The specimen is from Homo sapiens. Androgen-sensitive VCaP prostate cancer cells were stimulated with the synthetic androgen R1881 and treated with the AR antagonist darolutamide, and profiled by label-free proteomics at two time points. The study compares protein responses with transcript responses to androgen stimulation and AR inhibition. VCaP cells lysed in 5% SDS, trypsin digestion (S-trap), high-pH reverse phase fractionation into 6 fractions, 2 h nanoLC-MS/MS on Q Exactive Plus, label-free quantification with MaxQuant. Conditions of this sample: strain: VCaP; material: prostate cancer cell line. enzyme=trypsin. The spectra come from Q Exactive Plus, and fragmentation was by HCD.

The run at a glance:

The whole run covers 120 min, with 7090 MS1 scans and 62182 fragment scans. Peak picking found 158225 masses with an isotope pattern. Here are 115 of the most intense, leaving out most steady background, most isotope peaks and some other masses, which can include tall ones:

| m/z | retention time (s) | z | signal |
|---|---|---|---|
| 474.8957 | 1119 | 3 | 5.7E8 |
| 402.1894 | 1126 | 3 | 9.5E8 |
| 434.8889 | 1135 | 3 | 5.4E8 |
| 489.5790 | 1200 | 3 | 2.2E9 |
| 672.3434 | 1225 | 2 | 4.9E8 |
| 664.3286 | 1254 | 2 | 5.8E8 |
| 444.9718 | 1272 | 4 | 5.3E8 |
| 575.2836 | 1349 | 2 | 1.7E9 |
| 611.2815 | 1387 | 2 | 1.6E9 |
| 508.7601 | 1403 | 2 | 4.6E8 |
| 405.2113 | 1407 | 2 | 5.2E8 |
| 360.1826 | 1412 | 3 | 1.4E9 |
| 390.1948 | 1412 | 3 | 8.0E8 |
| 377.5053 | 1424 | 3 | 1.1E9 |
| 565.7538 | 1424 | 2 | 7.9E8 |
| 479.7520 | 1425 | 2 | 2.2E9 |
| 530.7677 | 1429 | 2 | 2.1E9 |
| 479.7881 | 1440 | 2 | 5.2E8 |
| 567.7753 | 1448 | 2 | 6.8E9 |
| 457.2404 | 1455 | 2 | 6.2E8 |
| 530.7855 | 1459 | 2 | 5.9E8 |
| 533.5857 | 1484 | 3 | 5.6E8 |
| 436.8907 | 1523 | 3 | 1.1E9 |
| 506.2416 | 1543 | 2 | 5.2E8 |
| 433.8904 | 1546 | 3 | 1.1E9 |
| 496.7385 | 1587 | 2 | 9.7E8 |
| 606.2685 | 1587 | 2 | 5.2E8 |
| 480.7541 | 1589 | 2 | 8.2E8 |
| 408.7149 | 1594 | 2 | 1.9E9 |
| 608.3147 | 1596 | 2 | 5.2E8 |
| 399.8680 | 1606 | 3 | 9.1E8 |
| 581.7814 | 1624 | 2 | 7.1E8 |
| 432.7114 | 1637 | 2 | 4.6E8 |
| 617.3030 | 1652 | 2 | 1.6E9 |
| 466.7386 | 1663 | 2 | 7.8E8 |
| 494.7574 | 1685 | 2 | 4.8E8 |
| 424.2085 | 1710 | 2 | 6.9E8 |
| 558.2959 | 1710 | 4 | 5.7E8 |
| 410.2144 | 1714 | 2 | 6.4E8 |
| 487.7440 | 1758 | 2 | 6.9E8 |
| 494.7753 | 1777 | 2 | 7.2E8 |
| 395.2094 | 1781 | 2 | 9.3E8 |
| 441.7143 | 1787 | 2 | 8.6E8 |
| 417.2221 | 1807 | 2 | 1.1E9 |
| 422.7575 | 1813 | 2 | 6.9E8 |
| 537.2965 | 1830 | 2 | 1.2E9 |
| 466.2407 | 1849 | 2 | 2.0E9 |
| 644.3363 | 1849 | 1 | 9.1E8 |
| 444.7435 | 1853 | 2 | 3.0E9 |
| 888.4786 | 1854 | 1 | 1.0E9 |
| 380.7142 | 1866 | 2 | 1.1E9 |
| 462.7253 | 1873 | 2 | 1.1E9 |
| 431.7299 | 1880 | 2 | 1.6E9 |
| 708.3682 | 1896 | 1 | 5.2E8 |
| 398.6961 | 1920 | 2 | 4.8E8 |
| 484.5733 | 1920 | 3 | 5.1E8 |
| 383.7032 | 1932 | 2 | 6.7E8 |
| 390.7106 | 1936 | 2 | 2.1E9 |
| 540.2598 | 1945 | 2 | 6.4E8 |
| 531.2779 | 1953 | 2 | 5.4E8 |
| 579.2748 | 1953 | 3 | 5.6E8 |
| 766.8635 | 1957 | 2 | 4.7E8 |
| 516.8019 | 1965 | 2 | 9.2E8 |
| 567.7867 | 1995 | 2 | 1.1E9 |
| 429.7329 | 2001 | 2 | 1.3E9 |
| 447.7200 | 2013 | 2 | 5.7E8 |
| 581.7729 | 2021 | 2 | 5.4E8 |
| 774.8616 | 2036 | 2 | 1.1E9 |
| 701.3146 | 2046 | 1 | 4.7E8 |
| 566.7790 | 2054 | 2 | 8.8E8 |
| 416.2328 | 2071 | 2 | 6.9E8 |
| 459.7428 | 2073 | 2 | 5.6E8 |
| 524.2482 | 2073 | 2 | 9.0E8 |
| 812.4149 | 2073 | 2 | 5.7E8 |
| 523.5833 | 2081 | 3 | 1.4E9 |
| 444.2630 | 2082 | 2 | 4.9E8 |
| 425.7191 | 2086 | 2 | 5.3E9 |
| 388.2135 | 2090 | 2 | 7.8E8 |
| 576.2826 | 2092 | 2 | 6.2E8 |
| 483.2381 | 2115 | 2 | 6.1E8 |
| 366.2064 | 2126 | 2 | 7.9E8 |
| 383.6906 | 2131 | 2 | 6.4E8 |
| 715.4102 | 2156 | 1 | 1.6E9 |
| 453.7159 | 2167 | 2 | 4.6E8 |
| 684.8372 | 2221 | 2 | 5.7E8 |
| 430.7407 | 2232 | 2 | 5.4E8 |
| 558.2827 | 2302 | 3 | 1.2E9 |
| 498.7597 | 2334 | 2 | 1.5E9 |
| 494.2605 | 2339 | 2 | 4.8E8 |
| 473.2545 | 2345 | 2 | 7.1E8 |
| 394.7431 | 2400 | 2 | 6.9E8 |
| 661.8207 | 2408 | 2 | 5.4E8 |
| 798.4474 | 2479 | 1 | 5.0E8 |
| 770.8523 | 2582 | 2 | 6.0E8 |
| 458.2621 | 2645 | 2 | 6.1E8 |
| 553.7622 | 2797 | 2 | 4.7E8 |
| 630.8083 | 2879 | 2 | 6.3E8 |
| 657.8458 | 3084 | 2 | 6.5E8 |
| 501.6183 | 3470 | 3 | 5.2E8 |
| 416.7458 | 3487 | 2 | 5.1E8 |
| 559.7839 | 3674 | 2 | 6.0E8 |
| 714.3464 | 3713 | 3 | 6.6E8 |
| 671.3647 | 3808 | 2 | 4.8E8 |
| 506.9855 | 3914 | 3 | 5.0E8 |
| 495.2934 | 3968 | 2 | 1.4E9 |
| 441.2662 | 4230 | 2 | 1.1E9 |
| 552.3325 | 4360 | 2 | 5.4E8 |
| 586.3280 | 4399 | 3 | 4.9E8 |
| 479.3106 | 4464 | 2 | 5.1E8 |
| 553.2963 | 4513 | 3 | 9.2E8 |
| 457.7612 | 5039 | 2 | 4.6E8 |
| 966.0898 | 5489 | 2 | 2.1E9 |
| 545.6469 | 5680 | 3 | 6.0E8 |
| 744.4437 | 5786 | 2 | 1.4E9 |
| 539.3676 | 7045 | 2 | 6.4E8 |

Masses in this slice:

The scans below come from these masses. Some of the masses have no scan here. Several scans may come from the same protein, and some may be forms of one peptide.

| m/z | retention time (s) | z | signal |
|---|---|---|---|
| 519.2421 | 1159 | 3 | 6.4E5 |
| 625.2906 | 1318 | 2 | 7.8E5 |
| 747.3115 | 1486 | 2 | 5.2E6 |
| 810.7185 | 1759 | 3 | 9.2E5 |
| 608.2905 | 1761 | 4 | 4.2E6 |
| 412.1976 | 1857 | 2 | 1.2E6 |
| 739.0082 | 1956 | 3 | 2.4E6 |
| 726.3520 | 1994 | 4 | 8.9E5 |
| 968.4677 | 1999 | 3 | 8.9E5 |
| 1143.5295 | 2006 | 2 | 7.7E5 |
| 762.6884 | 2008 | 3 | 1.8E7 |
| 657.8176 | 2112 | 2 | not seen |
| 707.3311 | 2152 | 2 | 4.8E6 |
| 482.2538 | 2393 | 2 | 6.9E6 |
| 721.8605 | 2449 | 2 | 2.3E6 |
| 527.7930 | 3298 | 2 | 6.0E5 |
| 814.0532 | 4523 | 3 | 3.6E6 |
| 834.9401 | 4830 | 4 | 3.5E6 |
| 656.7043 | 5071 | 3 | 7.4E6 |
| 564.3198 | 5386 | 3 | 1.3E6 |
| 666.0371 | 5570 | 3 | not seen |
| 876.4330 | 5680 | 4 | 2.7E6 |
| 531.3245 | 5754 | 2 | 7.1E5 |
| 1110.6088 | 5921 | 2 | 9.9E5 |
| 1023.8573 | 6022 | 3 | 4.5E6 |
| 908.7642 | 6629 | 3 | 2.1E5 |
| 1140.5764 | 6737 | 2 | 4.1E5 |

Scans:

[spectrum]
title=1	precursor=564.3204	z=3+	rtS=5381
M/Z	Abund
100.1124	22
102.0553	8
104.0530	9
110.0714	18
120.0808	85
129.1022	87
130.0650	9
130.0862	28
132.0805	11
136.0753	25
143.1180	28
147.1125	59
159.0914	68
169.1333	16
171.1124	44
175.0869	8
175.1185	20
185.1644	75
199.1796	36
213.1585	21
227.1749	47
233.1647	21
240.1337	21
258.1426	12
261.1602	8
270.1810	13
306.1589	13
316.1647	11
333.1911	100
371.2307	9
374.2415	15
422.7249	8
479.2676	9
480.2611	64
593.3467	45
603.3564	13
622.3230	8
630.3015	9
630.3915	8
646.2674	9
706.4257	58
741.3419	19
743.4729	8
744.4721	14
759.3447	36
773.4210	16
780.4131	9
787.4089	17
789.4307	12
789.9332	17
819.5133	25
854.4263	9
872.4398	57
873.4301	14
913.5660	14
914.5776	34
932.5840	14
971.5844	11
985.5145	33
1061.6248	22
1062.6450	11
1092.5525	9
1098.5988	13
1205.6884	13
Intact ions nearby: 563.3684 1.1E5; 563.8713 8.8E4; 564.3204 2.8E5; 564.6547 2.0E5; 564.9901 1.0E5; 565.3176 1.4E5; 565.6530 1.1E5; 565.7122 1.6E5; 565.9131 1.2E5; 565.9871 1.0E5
Peptide call: LGSDEKELILLFWK (99%)
Peak identities: y2 (333.1911); y1-H2O (129.1022); imm(F) (120.0808); imm(W) (159.0914); y3 (480.2611); y1 (147.1125); y5 (706.4257); b8 (872.4398); int. LI (227.1749); y4 (593.3467); b2 (171.1124); b7 (759.3447); int. LI-CO (199.1796); b9 (985.5145); a2 (143.1180); y1-NH3 (130.0862); y6 (819.5133); y8 (1061.6248); int. LF-CO (233.1647); b3-H2O (240.1337); b7-H2O (741.3419); y13++ 13C (789.9332); int. LLF (374.2415); y7 (932.5840); b10 (1098.5988); y13++ (789.4307); b3 (258.1426); y2-NH3 (316.1647); b6 (630.3015); int. KEL (371.2307); y13-H2O++ (780.4131); b8-H2O (854.4263); imm(E) (102.0553); int. LF (261.1602)

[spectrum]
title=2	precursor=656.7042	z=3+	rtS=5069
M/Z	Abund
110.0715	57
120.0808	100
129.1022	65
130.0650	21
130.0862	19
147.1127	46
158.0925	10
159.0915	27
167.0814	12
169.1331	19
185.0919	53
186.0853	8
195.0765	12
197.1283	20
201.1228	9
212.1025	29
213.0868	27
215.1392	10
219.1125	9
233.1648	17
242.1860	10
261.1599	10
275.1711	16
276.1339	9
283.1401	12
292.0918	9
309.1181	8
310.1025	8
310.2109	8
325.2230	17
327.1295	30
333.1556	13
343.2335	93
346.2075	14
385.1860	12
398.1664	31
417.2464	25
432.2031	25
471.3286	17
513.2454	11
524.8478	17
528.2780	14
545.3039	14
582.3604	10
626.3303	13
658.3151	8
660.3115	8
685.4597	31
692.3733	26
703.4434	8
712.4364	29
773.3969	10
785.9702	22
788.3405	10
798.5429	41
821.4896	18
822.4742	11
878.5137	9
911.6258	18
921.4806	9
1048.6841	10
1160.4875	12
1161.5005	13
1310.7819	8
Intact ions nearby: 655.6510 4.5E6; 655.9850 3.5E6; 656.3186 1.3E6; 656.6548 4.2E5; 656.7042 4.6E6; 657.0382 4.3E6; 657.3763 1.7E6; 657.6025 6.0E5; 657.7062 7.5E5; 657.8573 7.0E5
Peptide call: DPNAFLFDHLLTLKPVK (99%)
Peak identities: imm(F) (120.0808); y3 (343.2335); y1-H2O (129.1022); imm(H) (110.0715); a2 (185.0919); y1 (147.1127); y7 (798.5429); y6 (685.4597); b4 (398.1664); b3 (327.1295); int. PN (212.1025); y12++ (712.4364); b2 (213.0868); y13++ (785.9702); int. PV (197.1283); int. PV-CO (169.1331); y1-NH3 (130.0862); y8 (911.6258); y14++ (821.4896); int. FL-CO (233.1648); y3-H2O (325.2230); y4 (471.3286); y9++ (524.8478); int. NAF (333.1556); b2-H2O (195.0765); int. PNA (283.1401); int. LFDH (513.2454); int. NA-CO (158.0925); int. FL (261.1599); int. LT (215.1392); y9 (1048.6841); int. LK (242.1860); y10++ (582.3604); y15++ (878.5137); int. AF (219.1125); b3-H2O (309.1181); int. NA (186.0853); b6 (658.3151); y11 (1310.7819); b3-NH3 (310.1025)

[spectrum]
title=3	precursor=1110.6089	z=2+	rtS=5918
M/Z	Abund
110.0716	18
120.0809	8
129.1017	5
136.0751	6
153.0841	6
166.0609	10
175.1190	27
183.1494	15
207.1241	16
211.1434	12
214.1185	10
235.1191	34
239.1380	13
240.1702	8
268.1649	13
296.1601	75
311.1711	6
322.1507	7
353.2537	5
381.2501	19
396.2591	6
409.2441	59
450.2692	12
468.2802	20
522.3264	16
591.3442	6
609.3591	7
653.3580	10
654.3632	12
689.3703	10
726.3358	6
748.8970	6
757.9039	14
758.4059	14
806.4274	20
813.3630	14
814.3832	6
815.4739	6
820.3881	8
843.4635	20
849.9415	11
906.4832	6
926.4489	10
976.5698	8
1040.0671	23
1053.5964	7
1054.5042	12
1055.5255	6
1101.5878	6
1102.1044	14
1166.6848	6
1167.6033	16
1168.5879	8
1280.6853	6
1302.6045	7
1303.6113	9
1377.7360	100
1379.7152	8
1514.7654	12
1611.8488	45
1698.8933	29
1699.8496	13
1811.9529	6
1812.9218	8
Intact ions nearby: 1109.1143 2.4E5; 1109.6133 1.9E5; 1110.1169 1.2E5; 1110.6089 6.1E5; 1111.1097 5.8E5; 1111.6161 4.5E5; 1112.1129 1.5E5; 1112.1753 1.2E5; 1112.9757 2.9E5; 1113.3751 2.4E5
Peptide call: [+27.9949]-IPGLLSPHPLLQLSYTATDR (85%) or something unlisted (15%)
Peak identities: y12 (1377.7360); b3 (296.1601); b4 (409.2441); y14 (1611.8488); int. PH (235.1191); y15 (1698.8933); y1 (175.1190); y19++ (1040.0671); y14++ (806.4274); b8 (843.4635); int. PGLLS (468.2802); a4 (381.2501); imm(H) (110.0716); b5 (522.3264); int. PH-CO (207.1241); y10 (1167.6033); y13++ 13C (758.4059); y13++ (757.9039); y7 (813.3630); p-NH3++ (1102.1044); b2 (239.1380); a3 (268.1649); a2 (211.1434); y9 (1054.5042); y15++ (849.9415); y8 (926.4489); y12++ (689.3703); int. SPH (322.1507); b6 (609.3591); b10 (1053.5964); y16 (1811.9529); y13-H2O++ (748.8970); y16++ (906.4832); p-H2O++ (1101.5878); a8 (815.4739); y6 (726.3358); b11 (1166.6848); y11 (1280.6853); b6-H2O (591.3442); imm(Y) (136.0751)

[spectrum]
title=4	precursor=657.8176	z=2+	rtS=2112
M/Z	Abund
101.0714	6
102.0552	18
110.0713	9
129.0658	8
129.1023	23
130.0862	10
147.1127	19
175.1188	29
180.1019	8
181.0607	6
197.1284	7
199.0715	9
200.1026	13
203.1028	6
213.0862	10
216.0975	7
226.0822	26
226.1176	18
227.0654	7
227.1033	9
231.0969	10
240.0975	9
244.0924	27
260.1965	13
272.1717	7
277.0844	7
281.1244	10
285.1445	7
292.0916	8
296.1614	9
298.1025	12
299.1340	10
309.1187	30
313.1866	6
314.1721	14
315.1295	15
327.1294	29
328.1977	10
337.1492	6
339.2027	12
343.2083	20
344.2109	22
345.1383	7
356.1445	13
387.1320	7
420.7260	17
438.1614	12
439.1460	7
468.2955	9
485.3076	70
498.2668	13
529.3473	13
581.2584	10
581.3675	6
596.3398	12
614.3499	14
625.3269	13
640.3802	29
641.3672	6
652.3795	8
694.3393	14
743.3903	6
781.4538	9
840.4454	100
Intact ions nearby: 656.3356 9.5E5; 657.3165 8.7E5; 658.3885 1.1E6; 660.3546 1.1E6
Peptide call: ENTEPEEPQLK via the M+1 peak (90%)
Peak identities: y7 (840.4454); y4 (485.3076); b3-H2O (327.1294); b2 (244.0924); b2-H2O (226.0822); y1-H2O (129.1023); y1 (147.1127); int. PQ (226.1176); a1 (102.0552); y7++ (420.7260); y5 (614.3499); int. PEEPQL (694.3393); int. EPE (356.1445); y2 (260.1965); int. PQL (339.2027); y5-H2O (596.3398); int. TE-H2O (213.0862); int. TE (231.0969); int. PEEPQ (581.2584); y1-NH3 (130.0862); int. EP (227.1033); b2-NH3 (227.0654); a2 (216.0975); b3 (345.1383); int. TE-CO (203.1028); y6 (743.3903); imm(Q) (101.0714)

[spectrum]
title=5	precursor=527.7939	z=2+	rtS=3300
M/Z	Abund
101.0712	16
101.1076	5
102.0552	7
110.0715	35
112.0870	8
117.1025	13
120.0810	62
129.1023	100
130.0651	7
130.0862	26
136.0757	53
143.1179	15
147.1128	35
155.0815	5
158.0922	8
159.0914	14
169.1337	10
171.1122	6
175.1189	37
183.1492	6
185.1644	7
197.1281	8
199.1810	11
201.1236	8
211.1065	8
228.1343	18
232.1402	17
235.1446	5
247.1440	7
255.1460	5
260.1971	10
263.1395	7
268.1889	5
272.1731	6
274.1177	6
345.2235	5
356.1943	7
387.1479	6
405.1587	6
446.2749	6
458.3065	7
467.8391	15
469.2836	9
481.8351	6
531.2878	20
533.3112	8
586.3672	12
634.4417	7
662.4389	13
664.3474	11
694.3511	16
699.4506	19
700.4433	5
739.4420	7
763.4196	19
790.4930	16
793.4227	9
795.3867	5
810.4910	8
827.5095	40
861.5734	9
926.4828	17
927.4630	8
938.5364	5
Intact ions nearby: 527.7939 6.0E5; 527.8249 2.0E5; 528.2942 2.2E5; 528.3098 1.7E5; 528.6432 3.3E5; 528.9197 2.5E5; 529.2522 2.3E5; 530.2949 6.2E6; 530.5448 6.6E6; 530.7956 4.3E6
Peptide call: KYVMSWIK (99%)
Peak identities: y1-H2O (129.1023); imm(Y) (136.0757); y1 (147.1128); y1-NH3 (130.0862); y6 (763.4196); y7 (926.4828); imm(W) (159.0914); y5 (664.3474); y2 (260.1971); y4 (533.3112); y3 (446.2749); int. MSW (405.1587); int. MSW-H2O (387.1479); a1 (101.1076); b6 (795.3867)

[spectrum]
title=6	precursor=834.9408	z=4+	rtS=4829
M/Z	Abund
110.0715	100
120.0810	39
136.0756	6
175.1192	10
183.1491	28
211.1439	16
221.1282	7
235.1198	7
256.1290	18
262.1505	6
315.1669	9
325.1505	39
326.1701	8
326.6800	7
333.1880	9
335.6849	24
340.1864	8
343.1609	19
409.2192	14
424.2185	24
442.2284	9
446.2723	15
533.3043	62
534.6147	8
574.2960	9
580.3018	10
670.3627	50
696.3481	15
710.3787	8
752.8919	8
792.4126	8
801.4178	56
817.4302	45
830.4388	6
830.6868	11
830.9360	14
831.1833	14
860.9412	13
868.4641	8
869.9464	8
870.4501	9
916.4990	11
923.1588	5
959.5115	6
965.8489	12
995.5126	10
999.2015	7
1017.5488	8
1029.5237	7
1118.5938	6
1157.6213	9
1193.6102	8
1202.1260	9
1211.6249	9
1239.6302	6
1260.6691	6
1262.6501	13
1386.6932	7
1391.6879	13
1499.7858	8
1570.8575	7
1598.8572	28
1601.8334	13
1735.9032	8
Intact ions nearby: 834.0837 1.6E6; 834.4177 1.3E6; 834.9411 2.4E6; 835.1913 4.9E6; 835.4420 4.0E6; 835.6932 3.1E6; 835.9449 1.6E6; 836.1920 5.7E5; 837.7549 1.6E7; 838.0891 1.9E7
Peptide call: [+27.9949]-LNSVQSSERPLFLVHPIEGSTTVFHSLASR (90%)
Peak identities: imm(H) (110.0715); y5 (533.3043); y15++ (801.4178); y6 (670.3627); y7 (817.4302); b3-H2O (325.1505); imm(F) (120.0810); int. PL-CO (183.1491); b14 (1598.8572); y6++ (335.6849); b4-H2O (424.2185); b3 (343.1609); b2 (256.1290); int. PL (211.1439); y13++ (696.3481); y4 (446.2723); y7++ (409.2192); p-NH3++++ 13C (830.9360); p-NH3++++ 13C2 (831.1833); y15 (1601.8334); y16-H2O++ (860.9412); y13 (1391.6879); y12 (1262.6501); y26+++ (965.8489); p-NH3++++ (830.6868); y8 (916.4990); y1 (175.1192); y16+++ (580.3018); b4 (442.2284); y16++ 13C (870.4501); b22-H2O++ (1202.1260); y3 (333.1880); a3 (315.1669); int. PIE (340.1864); b13 (1499.7858); b15++ (868.4641); y15+++ (534.6147); y16++ (869.9464); y9 (1017.5488); y15-H2O++ (792.4126); b15 (1735.9032); y14++ (752.8919); b12 (1386.6932); int. HP (235.1198); y6-H2O++ (326.6800); a14 (1570.8575); b11 (1239.6302); y10 (1118.5938); p-H2O++++ (830.4388); y2 (262.1505); b23++ (1260.6691); y25+++ (923.1588)

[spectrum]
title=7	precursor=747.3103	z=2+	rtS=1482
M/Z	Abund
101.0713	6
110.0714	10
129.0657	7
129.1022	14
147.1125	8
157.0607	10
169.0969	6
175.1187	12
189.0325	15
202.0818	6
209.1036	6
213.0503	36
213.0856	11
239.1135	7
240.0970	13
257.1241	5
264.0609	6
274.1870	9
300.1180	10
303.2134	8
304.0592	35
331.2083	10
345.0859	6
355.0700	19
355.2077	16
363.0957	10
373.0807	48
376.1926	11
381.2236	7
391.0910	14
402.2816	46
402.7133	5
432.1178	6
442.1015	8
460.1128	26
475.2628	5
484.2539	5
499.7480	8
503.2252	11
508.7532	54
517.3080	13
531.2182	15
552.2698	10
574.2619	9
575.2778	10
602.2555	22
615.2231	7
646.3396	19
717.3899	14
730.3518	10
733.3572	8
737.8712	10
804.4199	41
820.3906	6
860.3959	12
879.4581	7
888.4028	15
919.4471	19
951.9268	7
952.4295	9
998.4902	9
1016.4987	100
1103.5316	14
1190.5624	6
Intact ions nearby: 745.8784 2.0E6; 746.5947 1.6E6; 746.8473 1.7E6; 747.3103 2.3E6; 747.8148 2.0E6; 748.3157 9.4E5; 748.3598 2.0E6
Peptide call: [+27.9949]-C[+57.0215]DSSPDSAEDVRK (90%)
Peak identities: y9 (1016.4987); y9++ (508.7532); b3-H2O (373.0807); y3 (402.2816); y7 (804.4199); b2 (304.0592); b4-H2O (460.1128); y8 (919.4471); b1 (189.0325); b3 (391.0910); y6 (717.3899); y10 (1103.5316); y1-H2O (129.1022); y4 (517.3080); int. PD (213.0856); int. SPD (300.1180); y10++ (552.2698); a3 (363.0957); y9-H2O (998.4902); y2 (303.2134); y1 (147.1125); y9-H2O++ (499.7480); int. PDSAED (615.2231); y11 (1190.5624); y7++ (402.7133)

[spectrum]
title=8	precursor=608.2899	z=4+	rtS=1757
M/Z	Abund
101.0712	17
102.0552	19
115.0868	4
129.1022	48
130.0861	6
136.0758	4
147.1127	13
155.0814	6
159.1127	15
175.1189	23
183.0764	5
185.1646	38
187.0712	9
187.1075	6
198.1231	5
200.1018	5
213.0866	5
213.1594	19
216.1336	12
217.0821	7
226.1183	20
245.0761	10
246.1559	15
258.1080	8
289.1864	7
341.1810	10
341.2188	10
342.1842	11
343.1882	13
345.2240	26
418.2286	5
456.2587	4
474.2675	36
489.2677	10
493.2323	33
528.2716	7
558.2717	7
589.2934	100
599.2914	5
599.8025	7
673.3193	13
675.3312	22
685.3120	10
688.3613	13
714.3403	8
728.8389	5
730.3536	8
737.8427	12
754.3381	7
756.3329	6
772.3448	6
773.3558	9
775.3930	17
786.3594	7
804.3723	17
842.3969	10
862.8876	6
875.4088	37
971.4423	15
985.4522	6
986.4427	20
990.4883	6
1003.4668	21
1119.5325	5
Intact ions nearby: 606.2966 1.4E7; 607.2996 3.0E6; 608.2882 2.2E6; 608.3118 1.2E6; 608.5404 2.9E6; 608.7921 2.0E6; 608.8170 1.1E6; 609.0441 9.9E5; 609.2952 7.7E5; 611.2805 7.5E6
Peptide call: SKGPSAGEQEPDKESGASVDEVAR (98%)
Peak identities: y5 (589.2934); y4 (474.2675); y3 (345.2240); y1 (175.1189); imm(E) (102.0552); imm(Q) (101.0712); y7 (775.3930); b10 (971.4423); y2 (246.1559); y13-NH3++ (673.3193); y6 (688.3613); b2 (216.1336); int. PDK (341.1810); b9 (842.3969); b8 (714.3403); y14++ (730.3536); int. AGE (258.1080); b6 (528.2716); y15-NH3++ (786.3594); b18-H2O++ (862.8876); y10 (990.4883); y11 (1119.5325); b2-H2O (198.1231); y4-H2O (456.2587)
Probable co-eluting peptide: IVQAEGEAEAAK/2 at m/z 608.31, with y1 (147.1127); b2 (213.1594); y3 (289.1864); b3 (341.2188); y4 (418.2286); y5 (489.2677); y7 (675.3312); y8 (804.3723); y9 (875.4088); y10 (1003.4668)

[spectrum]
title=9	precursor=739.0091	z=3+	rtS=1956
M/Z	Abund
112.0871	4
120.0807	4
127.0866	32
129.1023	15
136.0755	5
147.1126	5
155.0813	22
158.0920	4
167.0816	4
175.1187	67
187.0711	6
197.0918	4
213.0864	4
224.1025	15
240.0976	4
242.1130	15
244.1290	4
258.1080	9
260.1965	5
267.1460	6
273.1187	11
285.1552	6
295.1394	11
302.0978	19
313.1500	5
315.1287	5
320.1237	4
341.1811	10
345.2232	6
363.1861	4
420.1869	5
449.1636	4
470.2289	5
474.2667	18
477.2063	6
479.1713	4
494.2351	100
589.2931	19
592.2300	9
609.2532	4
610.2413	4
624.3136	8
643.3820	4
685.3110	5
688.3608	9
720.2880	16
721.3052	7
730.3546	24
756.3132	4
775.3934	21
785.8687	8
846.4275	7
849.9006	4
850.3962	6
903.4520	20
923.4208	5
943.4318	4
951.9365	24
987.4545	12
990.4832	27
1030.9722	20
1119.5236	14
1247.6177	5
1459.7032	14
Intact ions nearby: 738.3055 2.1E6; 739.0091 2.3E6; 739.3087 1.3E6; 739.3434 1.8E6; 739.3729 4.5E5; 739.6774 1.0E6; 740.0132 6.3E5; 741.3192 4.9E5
Against scan 8, the neutral mass is about 215.13 Da lighter. Shared peaks include scan 8's y3, y4, y5, y6, y7, y10, y11 and y14++. Moved by the same mass: that scan's b6 to 313.1500 (b4 here), b10 to 756.3132 (b8 here).
Peptide call: GPSAGEQEPDKESGASVDEVAR (99%)
Peak identities: y1 (175.1187); a2 (127.0866); y10 (990.4832); y14++ (730.3546); y18++ (951.9365); b2 (155.0813); y7 (775.3934); y20++ (1030.9722); y9 (903.4520); y5 (589.2931); y4 (474.2667); b3 (242.1130); b3-H2O (224.1025); y11 (1119.5236); y14 (1459.7032); y19++ (987.4545); b4-H2O (295.1394); int. PDK (341.1811); y6 (688.3608); int. EQ (258.1080); y15-H2O++ (785.8687); y12++ (624.3136); y8 (846.4275); y3 (345.2232); y16-NH3++ (850.3962); a4 (285.1552); int. GE (187.0711); b4 (313.1500); int. GEQ (315.1287); y17++ (923.4208); y12 (1247.6177); y1-NH3 (158.0920); imm(R-NH3) (112.0871); y16-H2O++ (849.9006); b8 (756.3132); int. EQ-H2O (240.0976); int. DK (244.1290); b7-NH3 (610.2413); int. PD (213.0864)

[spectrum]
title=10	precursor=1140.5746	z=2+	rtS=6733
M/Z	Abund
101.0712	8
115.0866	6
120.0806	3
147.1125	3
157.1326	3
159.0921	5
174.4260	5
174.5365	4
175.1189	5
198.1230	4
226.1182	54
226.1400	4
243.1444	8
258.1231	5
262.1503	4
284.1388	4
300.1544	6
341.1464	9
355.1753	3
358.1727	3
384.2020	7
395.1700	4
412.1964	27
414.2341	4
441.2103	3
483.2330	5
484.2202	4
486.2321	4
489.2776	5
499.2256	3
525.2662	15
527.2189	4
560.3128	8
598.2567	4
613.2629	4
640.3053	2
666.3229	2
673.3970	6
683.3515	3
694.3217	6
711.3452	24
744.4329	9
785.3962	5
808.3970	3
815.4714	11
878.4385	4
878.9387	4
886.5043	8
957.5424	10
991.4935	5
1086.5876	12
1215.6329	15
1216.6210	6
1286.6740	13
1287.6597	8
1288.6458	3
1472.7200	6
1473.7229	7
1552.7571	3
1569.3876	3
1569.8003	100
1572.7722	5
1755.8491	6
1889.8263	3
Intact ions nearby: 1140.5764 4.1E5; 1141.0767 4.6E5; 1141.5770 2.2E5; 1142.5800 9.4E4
Peptide call: ALDPQWPWAEEAAAALANLSR (99%)
Peak identities: y15 (1569.8003); int. PQ (226.1182); int. PQW (412.1964); b6 (711.3452); y12 (1215.6329); b5 (525.2662); y13 (1286.6740); y11 (1086.5876); y8 (815.4714); y10 (957.5424); int. DPQ (341.1464); y7 (744.4329); y9 (886.5043); y5 (560.3128); imm(Q) (101.0712); b3 (300.1544); y6 (673.3970); b6-NH3 (694.3217); y15++ (785.3962); imm(W) (159.0921); int. WA (258.1231); y1 (175.1189); y4 (489.2776); y16++ 13C (878.9387); int. WP (284.1388); int. PWAEE (613.2629); int. PQ-CO (198.1230); y2 (262.1503); y16++ (878.4385); int. PWAE (484.2202); b7 (808.3970); int. PWA (355.1753); a2 (157.1326); y15-NH3 (1552.7571); a6 (683.3515)

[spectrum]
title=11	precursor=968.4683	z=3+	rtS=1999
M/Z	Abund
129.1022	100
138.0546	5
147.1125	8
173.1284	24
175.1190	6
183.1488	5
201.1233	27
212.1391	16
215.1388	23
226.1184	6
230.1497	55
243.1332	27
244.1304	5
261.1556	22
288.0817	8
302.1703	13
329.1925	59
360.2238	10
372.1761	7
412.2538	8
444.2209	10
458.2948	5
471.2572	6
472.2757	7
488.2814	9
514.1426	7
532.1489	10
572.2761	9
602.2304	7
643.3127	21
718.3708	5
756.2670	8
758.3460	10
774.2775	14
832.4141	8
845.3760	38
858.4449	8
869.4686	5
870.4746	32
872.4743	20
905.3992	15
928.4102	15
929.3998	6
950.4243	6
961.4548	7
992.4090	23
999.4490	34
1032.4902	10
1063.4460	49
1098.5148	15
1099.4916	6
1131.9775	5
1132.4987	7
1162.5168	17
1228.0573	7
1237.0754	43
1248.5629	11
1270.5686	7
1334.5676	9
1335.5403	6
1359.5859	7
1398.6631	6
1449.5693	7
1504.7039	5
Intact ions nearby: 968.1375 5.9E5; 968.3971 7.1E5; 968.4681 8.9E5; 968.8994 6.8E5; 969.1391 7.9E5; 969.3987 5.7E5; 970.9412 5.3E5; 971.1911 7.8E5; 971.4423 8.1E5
Peptide call: SLTKPLAENEEGEKQSEAENTEQVNK via the M+1 peak (90%)
Peak identities: y1-H2O (129.1022); y22++ (1237.0754); b2 (201.1233); a2 (173.1284); y2 (261.1556); b3 (302.1703); y11 (1248.5629); y9 (1032.4902); y3 (360.2238); y4 (488.2814); y1 (147.1125); y7 (832.4141); b4-H2O (412.2538); y12-NH3 (1359.5859); y22-H2O++ (1228.0573); y8 (961.4548); y4-NH3 (471.2572); b13 (1398.6631); y2-NH3 (244.1304); y13 (1504.7039); y6 (718.3708)

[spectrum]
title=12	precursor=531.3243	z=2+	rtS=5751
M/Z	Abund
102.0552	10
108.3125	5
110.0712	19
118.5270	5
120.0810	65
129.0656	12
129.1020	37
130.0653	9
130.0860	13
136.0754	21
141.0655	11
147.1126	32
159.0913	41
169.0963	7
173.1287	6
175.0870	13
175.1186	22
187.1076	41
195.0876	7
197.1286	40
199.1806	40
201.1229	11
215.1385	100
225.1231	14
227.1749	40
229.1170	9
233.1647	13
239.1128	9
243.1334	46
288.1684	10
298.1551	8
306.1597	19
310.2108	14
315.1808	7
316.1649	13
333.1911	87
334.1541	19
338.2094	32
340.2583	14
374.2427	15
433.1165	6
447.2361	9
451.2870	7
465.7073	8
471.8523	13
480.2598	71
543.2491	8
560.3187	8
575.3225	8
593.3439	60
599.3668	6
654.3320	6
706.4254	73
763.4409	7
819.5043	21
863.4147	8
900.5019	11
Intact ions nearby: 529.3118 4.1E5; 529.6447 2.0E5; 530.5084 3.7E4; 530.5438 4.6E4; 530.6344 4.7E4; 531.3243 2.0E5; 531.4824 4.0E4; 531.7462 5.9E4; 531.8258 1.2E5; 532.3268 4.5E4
Compared with scan 1, this peptide measures about 629.31 Da lighter. Shared peaks include scan 1's y1, y2, y3, y4, y5 and y6. Shifted by that mass: scan 1's b8 to 243.1334 (b2 here).
Peptide call: ELILLFWK (99%)
Peak identities: a2 (215.1385); y2 (333.1911); y5 (706.4254); y3 (480.2598); imm(F) (120.0810); y4 (593.3439); b2 (243.1334); imm(W) (159.0913); int. LI (227.1749); int. LI-CO (199.1806); y1-H2O (129.1020); y1 (147.1126); b3-H2O (338.2094); y6 (819.5043); int. FW (334.1541); int. FW-CO (306.1597); int. LLF (374.2427); b2-H2O (225.1231); int. LIL (340.2583); y1-NH3 (130.0860); y2-NH3 (316.1649); a1 (102.0552); int. LFW (447.2361); int. LLFW (560.3187); b4-H2O (451.2870); y2-H2O (315.1808)

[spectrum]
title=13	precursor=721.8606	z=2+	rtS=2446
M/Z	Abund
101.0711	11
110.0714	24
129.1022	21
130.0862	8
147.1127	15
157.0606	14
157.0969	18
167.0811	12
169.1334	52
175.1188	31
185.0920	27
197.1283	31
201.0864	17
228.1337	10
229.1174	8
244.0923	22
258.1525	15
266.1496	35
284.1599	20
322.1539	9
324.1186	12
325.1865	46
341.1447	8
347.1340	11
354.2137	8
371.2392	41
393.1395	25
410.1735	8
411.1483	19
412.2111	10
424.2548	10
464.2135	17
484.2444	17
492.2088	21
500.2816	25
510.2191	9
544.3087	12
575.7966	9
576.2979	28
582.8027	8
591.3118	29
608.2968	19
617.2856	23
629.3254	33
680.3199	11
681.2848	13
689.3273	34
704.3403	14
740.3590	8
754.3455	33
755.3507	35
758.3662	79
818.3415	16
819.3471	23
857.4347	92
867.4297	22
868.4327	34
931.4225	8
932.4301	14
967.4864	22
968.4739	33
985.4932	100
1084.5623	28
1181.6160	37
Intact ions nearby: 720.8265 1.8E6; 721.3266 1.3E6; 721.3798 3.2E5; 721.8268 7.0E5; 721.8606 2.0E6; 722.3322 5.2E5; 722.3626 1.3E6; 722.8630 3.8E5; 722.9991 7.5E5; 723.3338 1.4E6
Peptide call: SSSPVQVEEEPVR (99%)
Peak identities: y8 (985.4932); y7 (857.4347); y6 (758.3662); int. PV-CO (169.1334); int. PVQ (325.1865); y3 (371.2392); y10 (1181.6160); int. SPV-H2O (266.1496); y5 (629.3254); y8-NH3 (968.4739); y1 (175.1188); int. PV (197.1283); y10++ (591.3118); y9 (1084.5623); int. SP (185.0920); y4 (500.2816); y8-H2O (967.4864); b3-H2O (244.0923); int. SPV (284.1599); int. SP-CO (157.0969); y8-H2O++ (484.2444); b2-H2O (157.0606); int. SP-H2O (167.0811); imm(Q) (101.0711); int. PVQV (424.2548); int. VQ (228.1337); y6-H2O (740.3590); b4-H2O (341.1447); y10-NH3++ (582.8027); int. VE (229.1174); y3-NH3 (354.2137)

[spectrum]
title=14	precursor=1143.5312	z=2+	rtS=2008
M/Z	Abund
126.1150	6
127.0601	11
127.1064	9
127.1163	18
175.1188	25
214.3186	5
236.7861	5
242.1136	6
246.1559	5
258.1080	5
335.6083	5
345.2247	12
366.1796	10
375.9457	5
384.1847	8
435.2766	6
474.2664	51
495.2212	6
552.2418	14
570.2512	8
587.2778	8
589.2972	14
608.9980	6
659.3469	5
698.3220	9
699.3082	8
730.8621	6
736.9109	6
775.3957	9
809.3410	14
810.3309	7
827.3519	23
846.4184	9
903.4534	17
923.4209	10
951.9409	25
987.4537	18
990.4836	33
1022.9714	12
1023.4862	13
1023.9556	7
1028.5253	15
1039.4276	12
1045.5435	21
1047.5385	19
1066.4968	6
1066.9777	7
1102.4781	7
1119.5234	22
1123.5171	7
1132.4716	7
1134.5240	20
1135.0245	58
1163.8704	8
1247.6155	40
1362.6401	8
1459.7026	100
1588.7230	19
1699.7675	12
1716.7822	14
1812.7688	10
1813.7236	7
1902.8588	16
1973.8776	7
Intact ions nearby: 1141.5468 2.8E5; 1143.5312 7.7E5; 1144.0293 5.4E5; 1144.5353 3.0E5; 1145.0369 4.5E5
Peptide call: GPSAAGEQEPDKESGASVDEVAR (99%)
Peak identities: y14 (1459.7026); p-NH3++ (1135.0245); y4 (474.2664); y12 (1247.6155); y10 (990.4836); y1 (175.1188); y18++ (951.9409); b9 (827.3519); y11 (1119.5234); p-H2O++ (1134.5240); y15 (1588.7230); y19++ (987.4537); y9 (903.4534); y18 (1902.8588); y16 (1716.7822); b9-H2O (809.3410); y5 (589.2972); b7-H2O (552.2418); y3 (345.2247); y20++ (1022.9714); y16-NH3 (1699.7675); b11 (1039.4276); y17++ (923.4209); b19 (1812.7688); b5-H2O (366.1796); y8 (846.4184); b8 (698.3220); y7 (775.3957); y13 (1362.6401); b5 (384.1847); b7 (570.2512); b9-NH3 (810.3309); y19 (1973.8776); y21++ (1066.4968); b3 (242.1136); y2 (246.1559); int. EQ (258.1080)

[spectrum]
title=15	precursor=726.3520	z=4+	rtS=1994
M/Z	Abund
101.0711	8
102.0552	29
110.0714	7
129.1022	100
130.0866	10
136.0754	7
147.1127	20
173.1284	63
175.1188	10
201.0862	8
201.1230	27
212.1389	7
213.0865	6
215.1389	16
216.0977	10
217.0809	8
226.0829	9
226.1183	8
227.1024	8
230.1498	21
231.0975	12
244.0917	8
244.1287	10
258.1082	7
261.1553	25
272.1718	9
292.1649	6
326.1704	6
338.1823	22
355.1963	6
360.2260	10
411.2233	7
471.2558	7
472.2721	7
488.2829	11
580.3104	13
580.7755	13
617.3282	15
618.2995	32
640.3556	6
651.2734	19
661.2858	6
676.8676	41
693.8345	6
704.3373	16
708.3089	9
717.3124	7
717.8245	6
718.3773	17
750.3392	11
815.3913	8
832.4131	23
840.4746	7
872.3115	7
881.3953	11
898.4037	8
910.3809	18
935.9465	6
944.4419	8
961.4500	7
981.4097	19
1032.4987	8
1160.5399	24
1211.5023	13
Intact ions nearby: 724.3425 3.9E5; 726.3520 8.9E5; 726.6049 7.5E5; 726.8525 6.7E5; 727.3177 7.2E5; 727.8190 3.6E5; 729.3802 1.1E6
Peptide call: SLTKPLAENEEGEKQSEAENTEQVNK (90%)
Peak identities: y1-H2O (129.1022); a2 (173.1284); imm(E) (102.0552); b2 (201.1230); y2 (261.1553); y7 (832.4131); y1 (147.1127); y6 (718.3773); y5 (617.3282); y4 (488.2829); y3 (360.2260); y2-NH3 (244.1287); y1-NH3 (130.0866); y8-NH3 (944.4419); y9 (1032.4987); imm(Q) (101.0711); y7-NH3 (815.3913); y8 (961.4500); b8 (840.4746); y4-NH3 (471.2558); int. PLAE (411.2233); b17++ (935.9465)

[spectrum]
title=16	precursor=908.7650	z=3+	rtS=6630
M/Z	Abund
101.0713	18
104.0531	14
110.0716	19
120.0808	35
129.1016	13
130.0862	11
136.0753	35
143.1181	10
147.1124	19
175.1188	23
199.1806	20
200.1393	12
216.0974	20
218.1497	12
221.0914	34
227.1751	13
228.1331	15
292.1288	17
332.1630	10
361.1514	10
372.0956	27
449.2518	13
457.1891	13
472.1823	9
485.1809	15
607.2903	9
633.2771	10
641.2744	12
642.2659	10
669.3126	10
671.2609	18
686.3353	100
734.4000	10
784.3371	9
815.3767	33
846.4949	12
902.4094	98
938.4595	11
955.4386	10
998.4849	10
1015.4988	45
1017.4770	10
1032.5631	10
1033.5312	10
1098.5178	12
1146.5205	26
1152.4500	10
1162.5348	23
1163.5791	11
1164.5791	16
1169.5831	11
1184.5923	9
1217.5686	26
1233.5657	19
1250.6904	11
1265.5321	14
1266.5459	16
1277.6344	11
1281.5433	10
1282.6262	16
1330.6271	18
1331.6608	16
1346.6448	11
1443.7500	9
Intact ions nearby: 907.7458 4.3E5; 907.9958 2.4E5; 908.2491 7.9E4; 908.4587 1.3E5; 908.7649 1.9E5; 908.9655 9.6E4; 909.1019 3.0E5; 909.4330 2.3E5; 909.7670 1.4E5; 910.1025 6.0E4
Peptide call: YGASQVEDMGNIILAM[+15.9949]ISEPYNHR (60%) or YGASQVEDM[+15.9949]GNIILAMISEPYNHR (40%)
Peak identities for the first candidate: y5 (686.3353); y7 (902.4094); y8 (1015.4988); imm(Y) (136.0753); b2 (221.0914); y6 (815.3767); y1 (175.1188); y9 (1162.5348); int. II-CO (199.1806); int. SQ (216.0974); y10 (1233.5657); imm(H) (110.0716); imm(Q) (101.0713); b3 (292.1288); b12 13C (1266.5459); int. QV (228.1331); imm(M) (104.0531); b12 (1265.5321); int. II (227.1751); int. QV-CO (200.1393); y11 (1346.6448); b4-H2O (361.1514); y5-NH3 (669.3126); b11 (1152.4500); int. LAM[+15.9949] (332.1630)

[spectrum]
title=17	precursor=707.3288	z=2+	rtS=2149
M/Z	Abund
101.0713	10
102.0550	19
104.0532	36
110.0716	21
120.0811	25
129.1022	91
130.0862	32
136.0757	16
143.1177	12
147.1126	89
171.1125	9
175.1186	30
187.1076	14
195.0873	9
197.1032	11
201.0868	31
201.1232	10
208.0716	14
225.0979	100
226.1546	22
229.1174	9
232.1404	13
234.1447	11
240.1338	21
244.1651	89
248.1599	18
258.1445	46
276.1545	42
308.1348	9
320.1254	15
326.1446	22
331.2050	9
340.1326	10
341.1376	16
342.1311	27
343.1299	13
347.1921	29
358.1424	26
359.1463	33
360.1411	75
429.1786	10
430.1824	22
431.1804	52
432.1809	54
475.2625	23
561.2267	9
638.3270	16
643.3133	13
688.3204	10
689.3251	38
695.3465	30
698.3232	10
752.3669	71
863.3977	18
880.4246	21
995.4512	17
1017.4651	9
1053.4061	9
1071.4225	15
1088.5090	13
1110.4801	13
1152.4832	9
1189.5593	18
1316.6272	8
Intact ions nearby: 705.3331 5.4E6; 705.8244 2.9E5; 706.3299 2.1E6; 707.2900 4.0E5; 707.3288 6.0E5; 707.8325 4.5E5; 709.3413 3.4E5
Peptide call: SHTASELDDDVPK (99%)
Peak identities: b2 (225.0979); y1-H2O (129.1022); y2 (244.1651); y1 (147.1126); y1-NH3 (130.0862); b3 (326.1446); y2-H2O (226.1546); imm(H) (110.0716); imm(E) (102.0550); y11 (1189.5593); b10 (1071.4225); y10 (1088.5090); a2 (197.1032); p-H2O++ (698.3232); y6 (688.3204); b10-H2O (1053.4061); b3-H2O (308.1348); b11-H2O (1152.4832); y9 (1017.4651)

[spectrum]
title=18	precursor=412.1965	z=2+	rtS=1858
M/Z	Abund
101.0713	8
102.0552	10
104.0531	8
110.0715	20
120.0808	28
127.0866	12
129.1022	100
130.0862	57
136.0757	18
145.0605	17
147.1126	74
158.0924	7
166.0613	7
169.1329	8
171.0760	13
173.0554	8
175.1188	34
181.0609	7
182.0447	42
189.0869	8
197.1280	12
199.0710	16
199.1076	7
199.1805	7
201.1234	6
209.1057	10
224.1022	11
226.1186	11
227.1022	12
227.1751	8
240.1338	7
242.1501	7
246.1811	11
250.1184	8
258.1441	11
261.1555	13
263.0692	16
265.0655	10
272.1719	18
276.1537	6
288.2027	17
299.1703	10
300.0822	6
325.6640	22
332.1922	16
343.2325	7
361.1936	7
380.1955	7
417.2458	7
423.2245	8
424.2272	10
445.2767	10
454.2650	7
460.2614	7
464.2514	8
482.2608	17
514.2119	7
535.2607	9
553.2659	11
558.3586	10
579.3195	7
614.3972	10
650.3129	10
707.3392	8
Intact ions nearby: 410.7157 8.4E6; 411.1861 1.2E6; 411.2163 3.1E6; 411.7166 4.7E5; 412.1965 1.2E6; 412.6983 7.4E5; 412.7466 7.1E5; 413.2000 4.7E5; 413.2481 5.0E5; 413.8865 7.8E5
Peptide call: M[+15.9949]DTDVVK (90%)
Peak identities: y1-H2O (129.1022); y1 (147.1126); y1-NH3 (130.0862); b2-CH4SO (199.0710); b2 (263.0692); y2 (246.1811); imm(M) (104.0531); p-CH4SO++ (380.1955); b5-CH4SO (514.2119)

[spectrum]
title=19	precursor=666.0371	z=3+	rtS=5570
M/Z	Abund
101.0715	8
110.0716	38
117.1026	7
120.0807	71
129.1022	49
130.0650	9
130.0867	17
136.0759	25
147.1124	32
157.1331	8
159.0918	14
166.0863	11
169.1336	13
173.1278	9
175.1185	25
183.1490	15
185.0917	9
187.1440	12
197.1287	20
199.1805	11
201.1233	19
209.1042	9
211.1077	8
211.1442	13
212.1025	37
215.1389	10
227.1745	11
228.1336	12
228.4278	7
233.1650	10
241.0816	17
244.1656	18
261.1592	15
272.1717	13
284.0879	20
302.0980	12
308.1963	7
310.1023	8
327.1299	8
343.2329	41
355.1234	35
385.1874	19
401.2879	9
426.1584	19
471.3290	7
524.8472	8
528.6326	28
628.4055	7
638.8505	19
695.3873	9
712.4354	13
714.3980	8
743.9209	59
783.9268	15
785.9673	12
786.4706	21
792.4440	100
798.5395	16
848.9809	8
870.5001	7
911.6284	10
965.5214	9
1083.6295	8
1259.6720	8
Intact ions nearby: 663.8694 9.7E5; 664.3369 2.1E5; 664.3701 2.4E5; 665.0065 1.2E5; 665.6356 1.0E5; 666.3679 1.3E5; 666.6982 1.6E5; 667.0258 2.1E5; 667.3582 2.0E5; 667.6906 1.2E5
Against scan 2, the neutral mass is about 28.00 Da heavier. The peaks in common include that scan's y1, y3, y4, y7, y8, y9++, y12++ and y13++. Shifted by that mass: that scan's b2 to 241.0816, b3 to 355.1234, b4 to 426.1584.
Peptide call: [+27.9949]-DPNAFLFDHLLTLKPVK (85%) or something unlisted (15%)
Peak identities: imm(F) (120.0807); y1-H2O (129.1022); y3 (343.2329); imm(H) (110.0716); b3 (355.1234); y1 (147.1124); y13++ 13C (786.4706); b4 (426.1584); b2 (241.0816); y1-NH3 (130.0867); y7 (798.5395); y12++ (712.4354); y13++ (785.9673); y8 (911.6284); a3 (327.1299); y9++ (524.8472); y4 (471.3290)

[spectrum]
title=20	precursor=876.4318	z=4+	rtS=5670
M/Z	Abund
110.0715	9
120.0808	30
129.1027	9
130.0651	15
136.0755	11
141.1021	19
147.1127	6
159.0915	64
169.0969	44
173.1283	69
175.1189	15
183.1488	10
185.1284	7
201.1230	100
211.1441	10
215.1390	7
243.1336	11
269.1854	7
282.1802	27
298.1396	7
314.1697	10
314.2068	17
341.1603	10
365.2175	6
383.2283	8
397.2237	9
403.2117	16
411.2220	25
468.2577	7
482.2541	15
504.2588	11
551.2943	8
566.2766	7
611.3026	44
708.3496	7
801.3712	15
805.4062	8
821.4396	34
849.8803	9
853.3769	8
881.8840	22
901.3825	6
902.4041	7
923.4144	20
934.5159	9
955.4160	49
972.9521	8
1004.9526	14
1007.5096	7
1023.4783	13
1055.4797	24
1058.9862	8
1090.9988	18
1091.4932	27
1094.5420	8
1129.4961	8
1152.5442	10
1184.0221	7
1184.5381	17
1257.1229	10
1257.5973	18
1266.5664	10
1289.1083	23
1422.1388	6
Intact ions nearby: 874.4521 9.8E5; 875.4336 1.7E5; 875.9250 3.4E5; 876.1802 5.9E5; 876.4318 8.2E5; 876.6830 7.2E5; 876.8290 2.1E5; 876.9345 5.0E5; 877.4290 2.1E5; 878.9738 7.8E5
Peptide call: SLLPALEAEPLWATVFGSQSHHEVTM[+15.9949]SYPMR via the M+2 peak (99%)
Peak identities: b2 (201.1230); a2 (173.1283); imm(W) (159.0915); y16++ (955.4160); int. PA (169.0969); int. PALEAE (611.3026); imm(F) (120.0808); int. LPA (282.1802); y19++ 13C (1091.4932); int. PALE (411.2220); y18++ (1055.4797); y22++ (1289.1083); y15++ (881.8840); y16-CH4SO++ (923.4144); int. PA-CO (141.1021); y19++ (1090.9988); b3 (314.2068); y3 (403.2117); y1 (175.1189); y17++ (1004.9526); y18-CH4SO++ (1023.4783); imm(Y) (136.0755); int. LE (243.1336); int. ALE (314.1697); int. LP-CO (183.1488); int. LP (211.1441); y10 (1266.5664); int. PLW (397.2237); imm(H) (110.0715); y15-CH4SO++ (849.8803); y9 (1129.4961); y14++ (853.3769); y17-CH4SO++ (972.9521); y4 (566.2766); int. AL (185.1284); int. LE-CO (215.1390); int. AEP (298.1396); y20++ (1184.0221); int. PLWA (468.2577); y7 (901.3825)

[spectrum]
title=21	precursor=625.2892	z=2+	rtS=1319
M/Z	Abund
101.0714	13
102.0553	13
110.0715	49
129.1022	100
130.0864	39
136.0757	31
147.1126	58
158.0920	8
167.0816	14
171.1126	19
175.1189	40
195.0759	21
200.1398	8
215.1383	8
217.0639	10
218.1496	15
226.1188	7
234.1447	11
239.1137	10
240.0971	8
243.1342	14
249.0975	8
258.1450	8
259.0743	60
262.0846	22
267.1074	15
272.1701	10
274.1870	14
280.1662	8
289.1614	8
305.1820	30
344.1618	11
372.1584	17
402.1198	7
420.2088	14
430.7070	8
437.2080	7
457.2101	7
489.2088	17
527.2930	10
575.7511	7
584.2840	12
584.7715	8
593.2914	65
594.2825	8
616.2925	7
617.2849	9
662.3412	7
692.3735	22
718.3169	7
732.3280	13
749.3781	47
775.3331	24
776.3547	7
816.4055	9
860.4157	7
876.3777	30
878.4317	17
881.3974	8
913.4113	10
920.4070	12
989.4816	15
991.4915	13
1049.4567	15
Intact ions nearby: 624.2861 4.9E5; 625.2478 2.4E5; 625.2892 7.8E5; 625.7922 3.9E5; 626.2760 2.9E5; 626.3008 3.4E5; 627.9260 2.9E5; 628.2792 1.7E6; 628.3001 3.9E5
Peptide call: [-17.0265]-QM[+15.9949]LESNKDSAK (99%)
Peak identities: y1-H2O (129.1022); p-CH4SO++ (593.2914); b2 (259.0743); y1 (147.1126); y7 (749.3781); y1-NH3 (130.0864); y3 (305.1820); b2-CH4SO (195.0759); b3 (372.1584); y2 (218.1496); y4 (420.2088); imm(Q) (101.0714); imm(E) (102.0553); a3 (344.1618); y2-H2O (200.1398); b8-CH4SO (881.3974); y8-H2O++ (430.7070); y8-H2O (860.4157); y6 (662.3412)

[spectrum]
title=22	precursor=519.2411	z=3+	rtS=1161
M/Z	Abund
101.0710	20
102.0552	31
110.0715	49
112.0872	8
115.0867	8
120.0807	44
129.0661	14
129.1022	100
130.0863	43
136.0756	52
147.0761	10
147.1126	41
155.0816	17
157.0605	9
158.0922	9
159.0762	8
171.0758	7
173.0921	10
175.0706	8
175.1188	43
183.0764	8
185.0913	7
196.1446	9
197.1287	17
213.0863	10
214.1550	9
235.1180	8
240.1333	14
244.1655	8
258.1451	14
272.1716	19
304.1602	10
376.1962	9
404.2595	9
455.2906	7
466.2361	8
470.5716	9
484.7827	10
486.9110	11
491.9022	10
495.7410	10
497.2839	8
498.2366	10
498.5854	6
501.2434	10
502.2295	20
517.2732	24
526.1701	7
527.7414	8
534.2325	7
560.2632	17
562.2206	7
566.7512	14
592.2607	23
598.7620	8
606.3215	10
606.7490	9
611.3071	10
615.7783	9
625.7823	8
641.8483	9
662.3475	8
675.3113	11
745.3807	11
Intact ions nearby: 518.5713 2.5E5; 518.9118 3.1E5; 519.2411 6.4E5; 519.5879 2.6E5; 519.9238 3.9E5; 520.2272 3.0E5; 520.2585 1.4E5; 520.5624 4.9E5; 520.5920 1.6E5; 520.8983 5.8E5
Peptide call: QLTQEM[+15.9949]M[+15.9949]TEKER (90%)
Peak identities: y1 (175.1188); imm(E) (102.0552); a1 (101.0710); y6-CH4SO (745.3807); y2 (304.1602); a2 (214.1550); y1-NH3 (158.0922); y5 (662.3475); imm(R-NH3) (112.0872); y8-H2O++ (534.2325)

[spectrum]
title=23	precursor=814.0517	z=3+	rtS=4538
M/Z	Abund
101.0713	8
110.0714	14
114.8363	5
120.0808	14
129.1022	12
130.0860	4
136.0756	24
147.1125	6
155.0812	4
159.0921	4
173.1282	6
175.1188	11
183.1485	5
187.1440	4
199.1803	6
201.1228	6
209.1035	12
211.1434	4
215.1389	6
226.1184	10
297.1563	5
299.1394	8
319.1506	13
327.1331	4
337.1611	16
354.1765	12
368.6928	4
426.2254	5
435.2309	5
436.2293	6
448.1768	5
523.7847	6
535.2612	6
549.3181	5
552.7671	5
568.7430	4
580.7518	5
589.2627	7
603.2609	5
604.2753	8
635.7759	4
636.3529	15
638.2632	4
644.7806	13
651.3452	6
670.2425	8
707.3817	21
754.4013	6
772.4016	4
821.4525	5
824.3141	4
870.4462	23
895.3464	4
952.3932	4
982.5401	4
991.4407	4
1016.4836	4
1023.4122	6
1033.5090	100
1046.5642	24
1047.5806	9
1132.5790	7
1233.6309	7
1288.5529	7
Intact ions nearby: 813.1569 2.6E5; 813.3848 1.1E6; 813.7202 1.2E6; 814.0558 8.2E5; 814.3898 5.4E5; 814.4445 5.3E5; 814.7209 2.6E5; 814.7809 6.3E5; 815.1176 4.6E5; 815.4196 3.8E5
Peptide call: HAQPTCPGAQLCTVYYASLNFR (99%)
Peak identities: y8 (1033.5090); imm(Y) (136.0756); y7 (870.4462); y6 (707.3817); b3 (337.1611); y5 (636.3529); imm(H) (110.0714); imm(F) (120.0808); b3-H2O (319.1506); b2 (209.1035); int. PGAQ (354.1765); y1 (175.1188); int. QP (226.1184); int. YY-CO (299.1394); imm(Q) (101.0713); b12++ (604.2753); y10 (1233.6309); y9 (1132.5790); int. TV-CO (173.1282); int. TV (201.1228); b5 (535.2612); y3 (436.2293); y4 (549.3181); int. AQP (297.1563); b11++ (552.7671); b6 (638.2632); b10 (991.4407); y8-NH3 (1016.4836); int. PG (155.0812); int. YY (327.1331)

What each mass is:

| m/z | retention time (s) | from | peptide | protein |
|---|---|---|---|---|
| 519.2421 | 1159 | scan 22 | QLTQEM[+15.9949]M[+15.9949]TEKER | KTN1 |
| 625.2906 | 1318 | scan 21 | [-17.0265]-QM[+15.9949]LESNKDSAK | AP3B1 |
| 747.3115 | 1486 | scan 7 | [+27.9949]-C[+57.0215]DSSPDSAEDVRK | AHSG of Bos taurus, a contaminant |
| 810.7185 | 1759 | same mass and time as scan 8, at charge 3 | SKGPSAGEQEPDKESGASVDEVAR | a variant or close relative of METAP2 |
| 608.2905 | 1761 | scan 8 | SKGPSAGEQEPDKESGASVDEVAR | a variant or close relative of METAP2 |
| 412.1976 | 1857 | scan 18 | M[+15.9949]DTDVVK | UBE2H |
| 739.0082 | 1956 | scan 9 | GPSAGEQEPDKESGASVDEVAR | a variant or close relative of METAP2 |
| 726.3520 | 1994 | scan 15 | SLTKPLAENEEGEKQSEAENTEQVNK | FAM114A2 |
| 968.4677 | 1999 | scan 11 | SLTKPLAENEEGEKQSEAENTEQVNK via the M+1 peak | FAM114A2 |
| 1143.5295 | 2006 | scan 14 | GPSAAGEQEPDKESGASVDEVAR | METAP2 |
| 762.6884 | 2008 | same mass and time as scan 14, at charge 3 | GPSAAGEQEPDKESGASVDEVAR | METAP2 |
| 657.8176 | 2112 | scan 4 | ENTEPEEPQLK via the M+1 peak | - |
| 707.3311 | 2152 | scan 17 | SHTASELDDDVPK | ZFP64 |
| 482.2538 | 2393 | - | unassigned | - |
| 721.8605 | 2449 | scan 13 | SSSPVQVEEEPVR | PHACTR4 |
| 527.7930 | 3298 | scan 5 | KYVMSWIK | METAP2 |
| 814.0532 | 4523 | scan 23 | HAQPTCPGAQLCTVYYASLNFR | FASN |
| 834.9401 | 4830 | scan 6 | [+27.9949]-LNSVQSSERPLFLVHPIEGSTTVFHSLASR | FASN |
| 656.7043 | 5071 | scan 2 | DPNAFLFDHLLTLKPVK | EIF3M |
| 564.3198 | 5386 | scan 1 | LGSDEKELILLFWK | ESRP1 |
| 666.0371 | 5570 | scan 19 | [+27.9949]-DPNAFLFDHLLTLKPVK | EIF3M |
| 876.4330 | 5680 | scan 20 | SLLPALEAEPLWATVFGSQSHHEVTM[+15.9949]SYPMR via the M+2 peak | SGSH |
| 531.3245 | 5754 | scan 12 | ELILLFWK | ESRP1 |
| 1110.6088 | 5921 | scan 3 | [+27.9949]-IPGLLSPHPLLQLSYTATDR | FASN |
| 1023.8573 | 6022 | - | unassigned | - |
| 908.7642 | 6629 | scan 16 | YGASQVEDMGNIILAM[+15.9949]ISEPYNHR (site uncertain) | ESRP1 |
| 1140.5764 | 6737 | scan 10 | ALDPQWPWAEEAAAALANLSR | HGH1 |

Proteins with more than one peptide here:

- Scans 1, 12 and 16: 3 peptides of Epithelial splicing regulatory protein 1 (ESRP1, Q6NXG1). These scans cover residues 23-36 and 176-199 of its 681 residues.
- Scans 3, 6 and 23: 3 peptides of Fatty acid synthase (FASN, P49327). These scans cover residues 1256-1275, 1553-1574 and 2234-2263 of its 2511 residues.
- Scans 5, 8, 9 and 14: 4 peptides of Methionine aminopeptidase 2 (METAP2, P50579) or of its close relatives.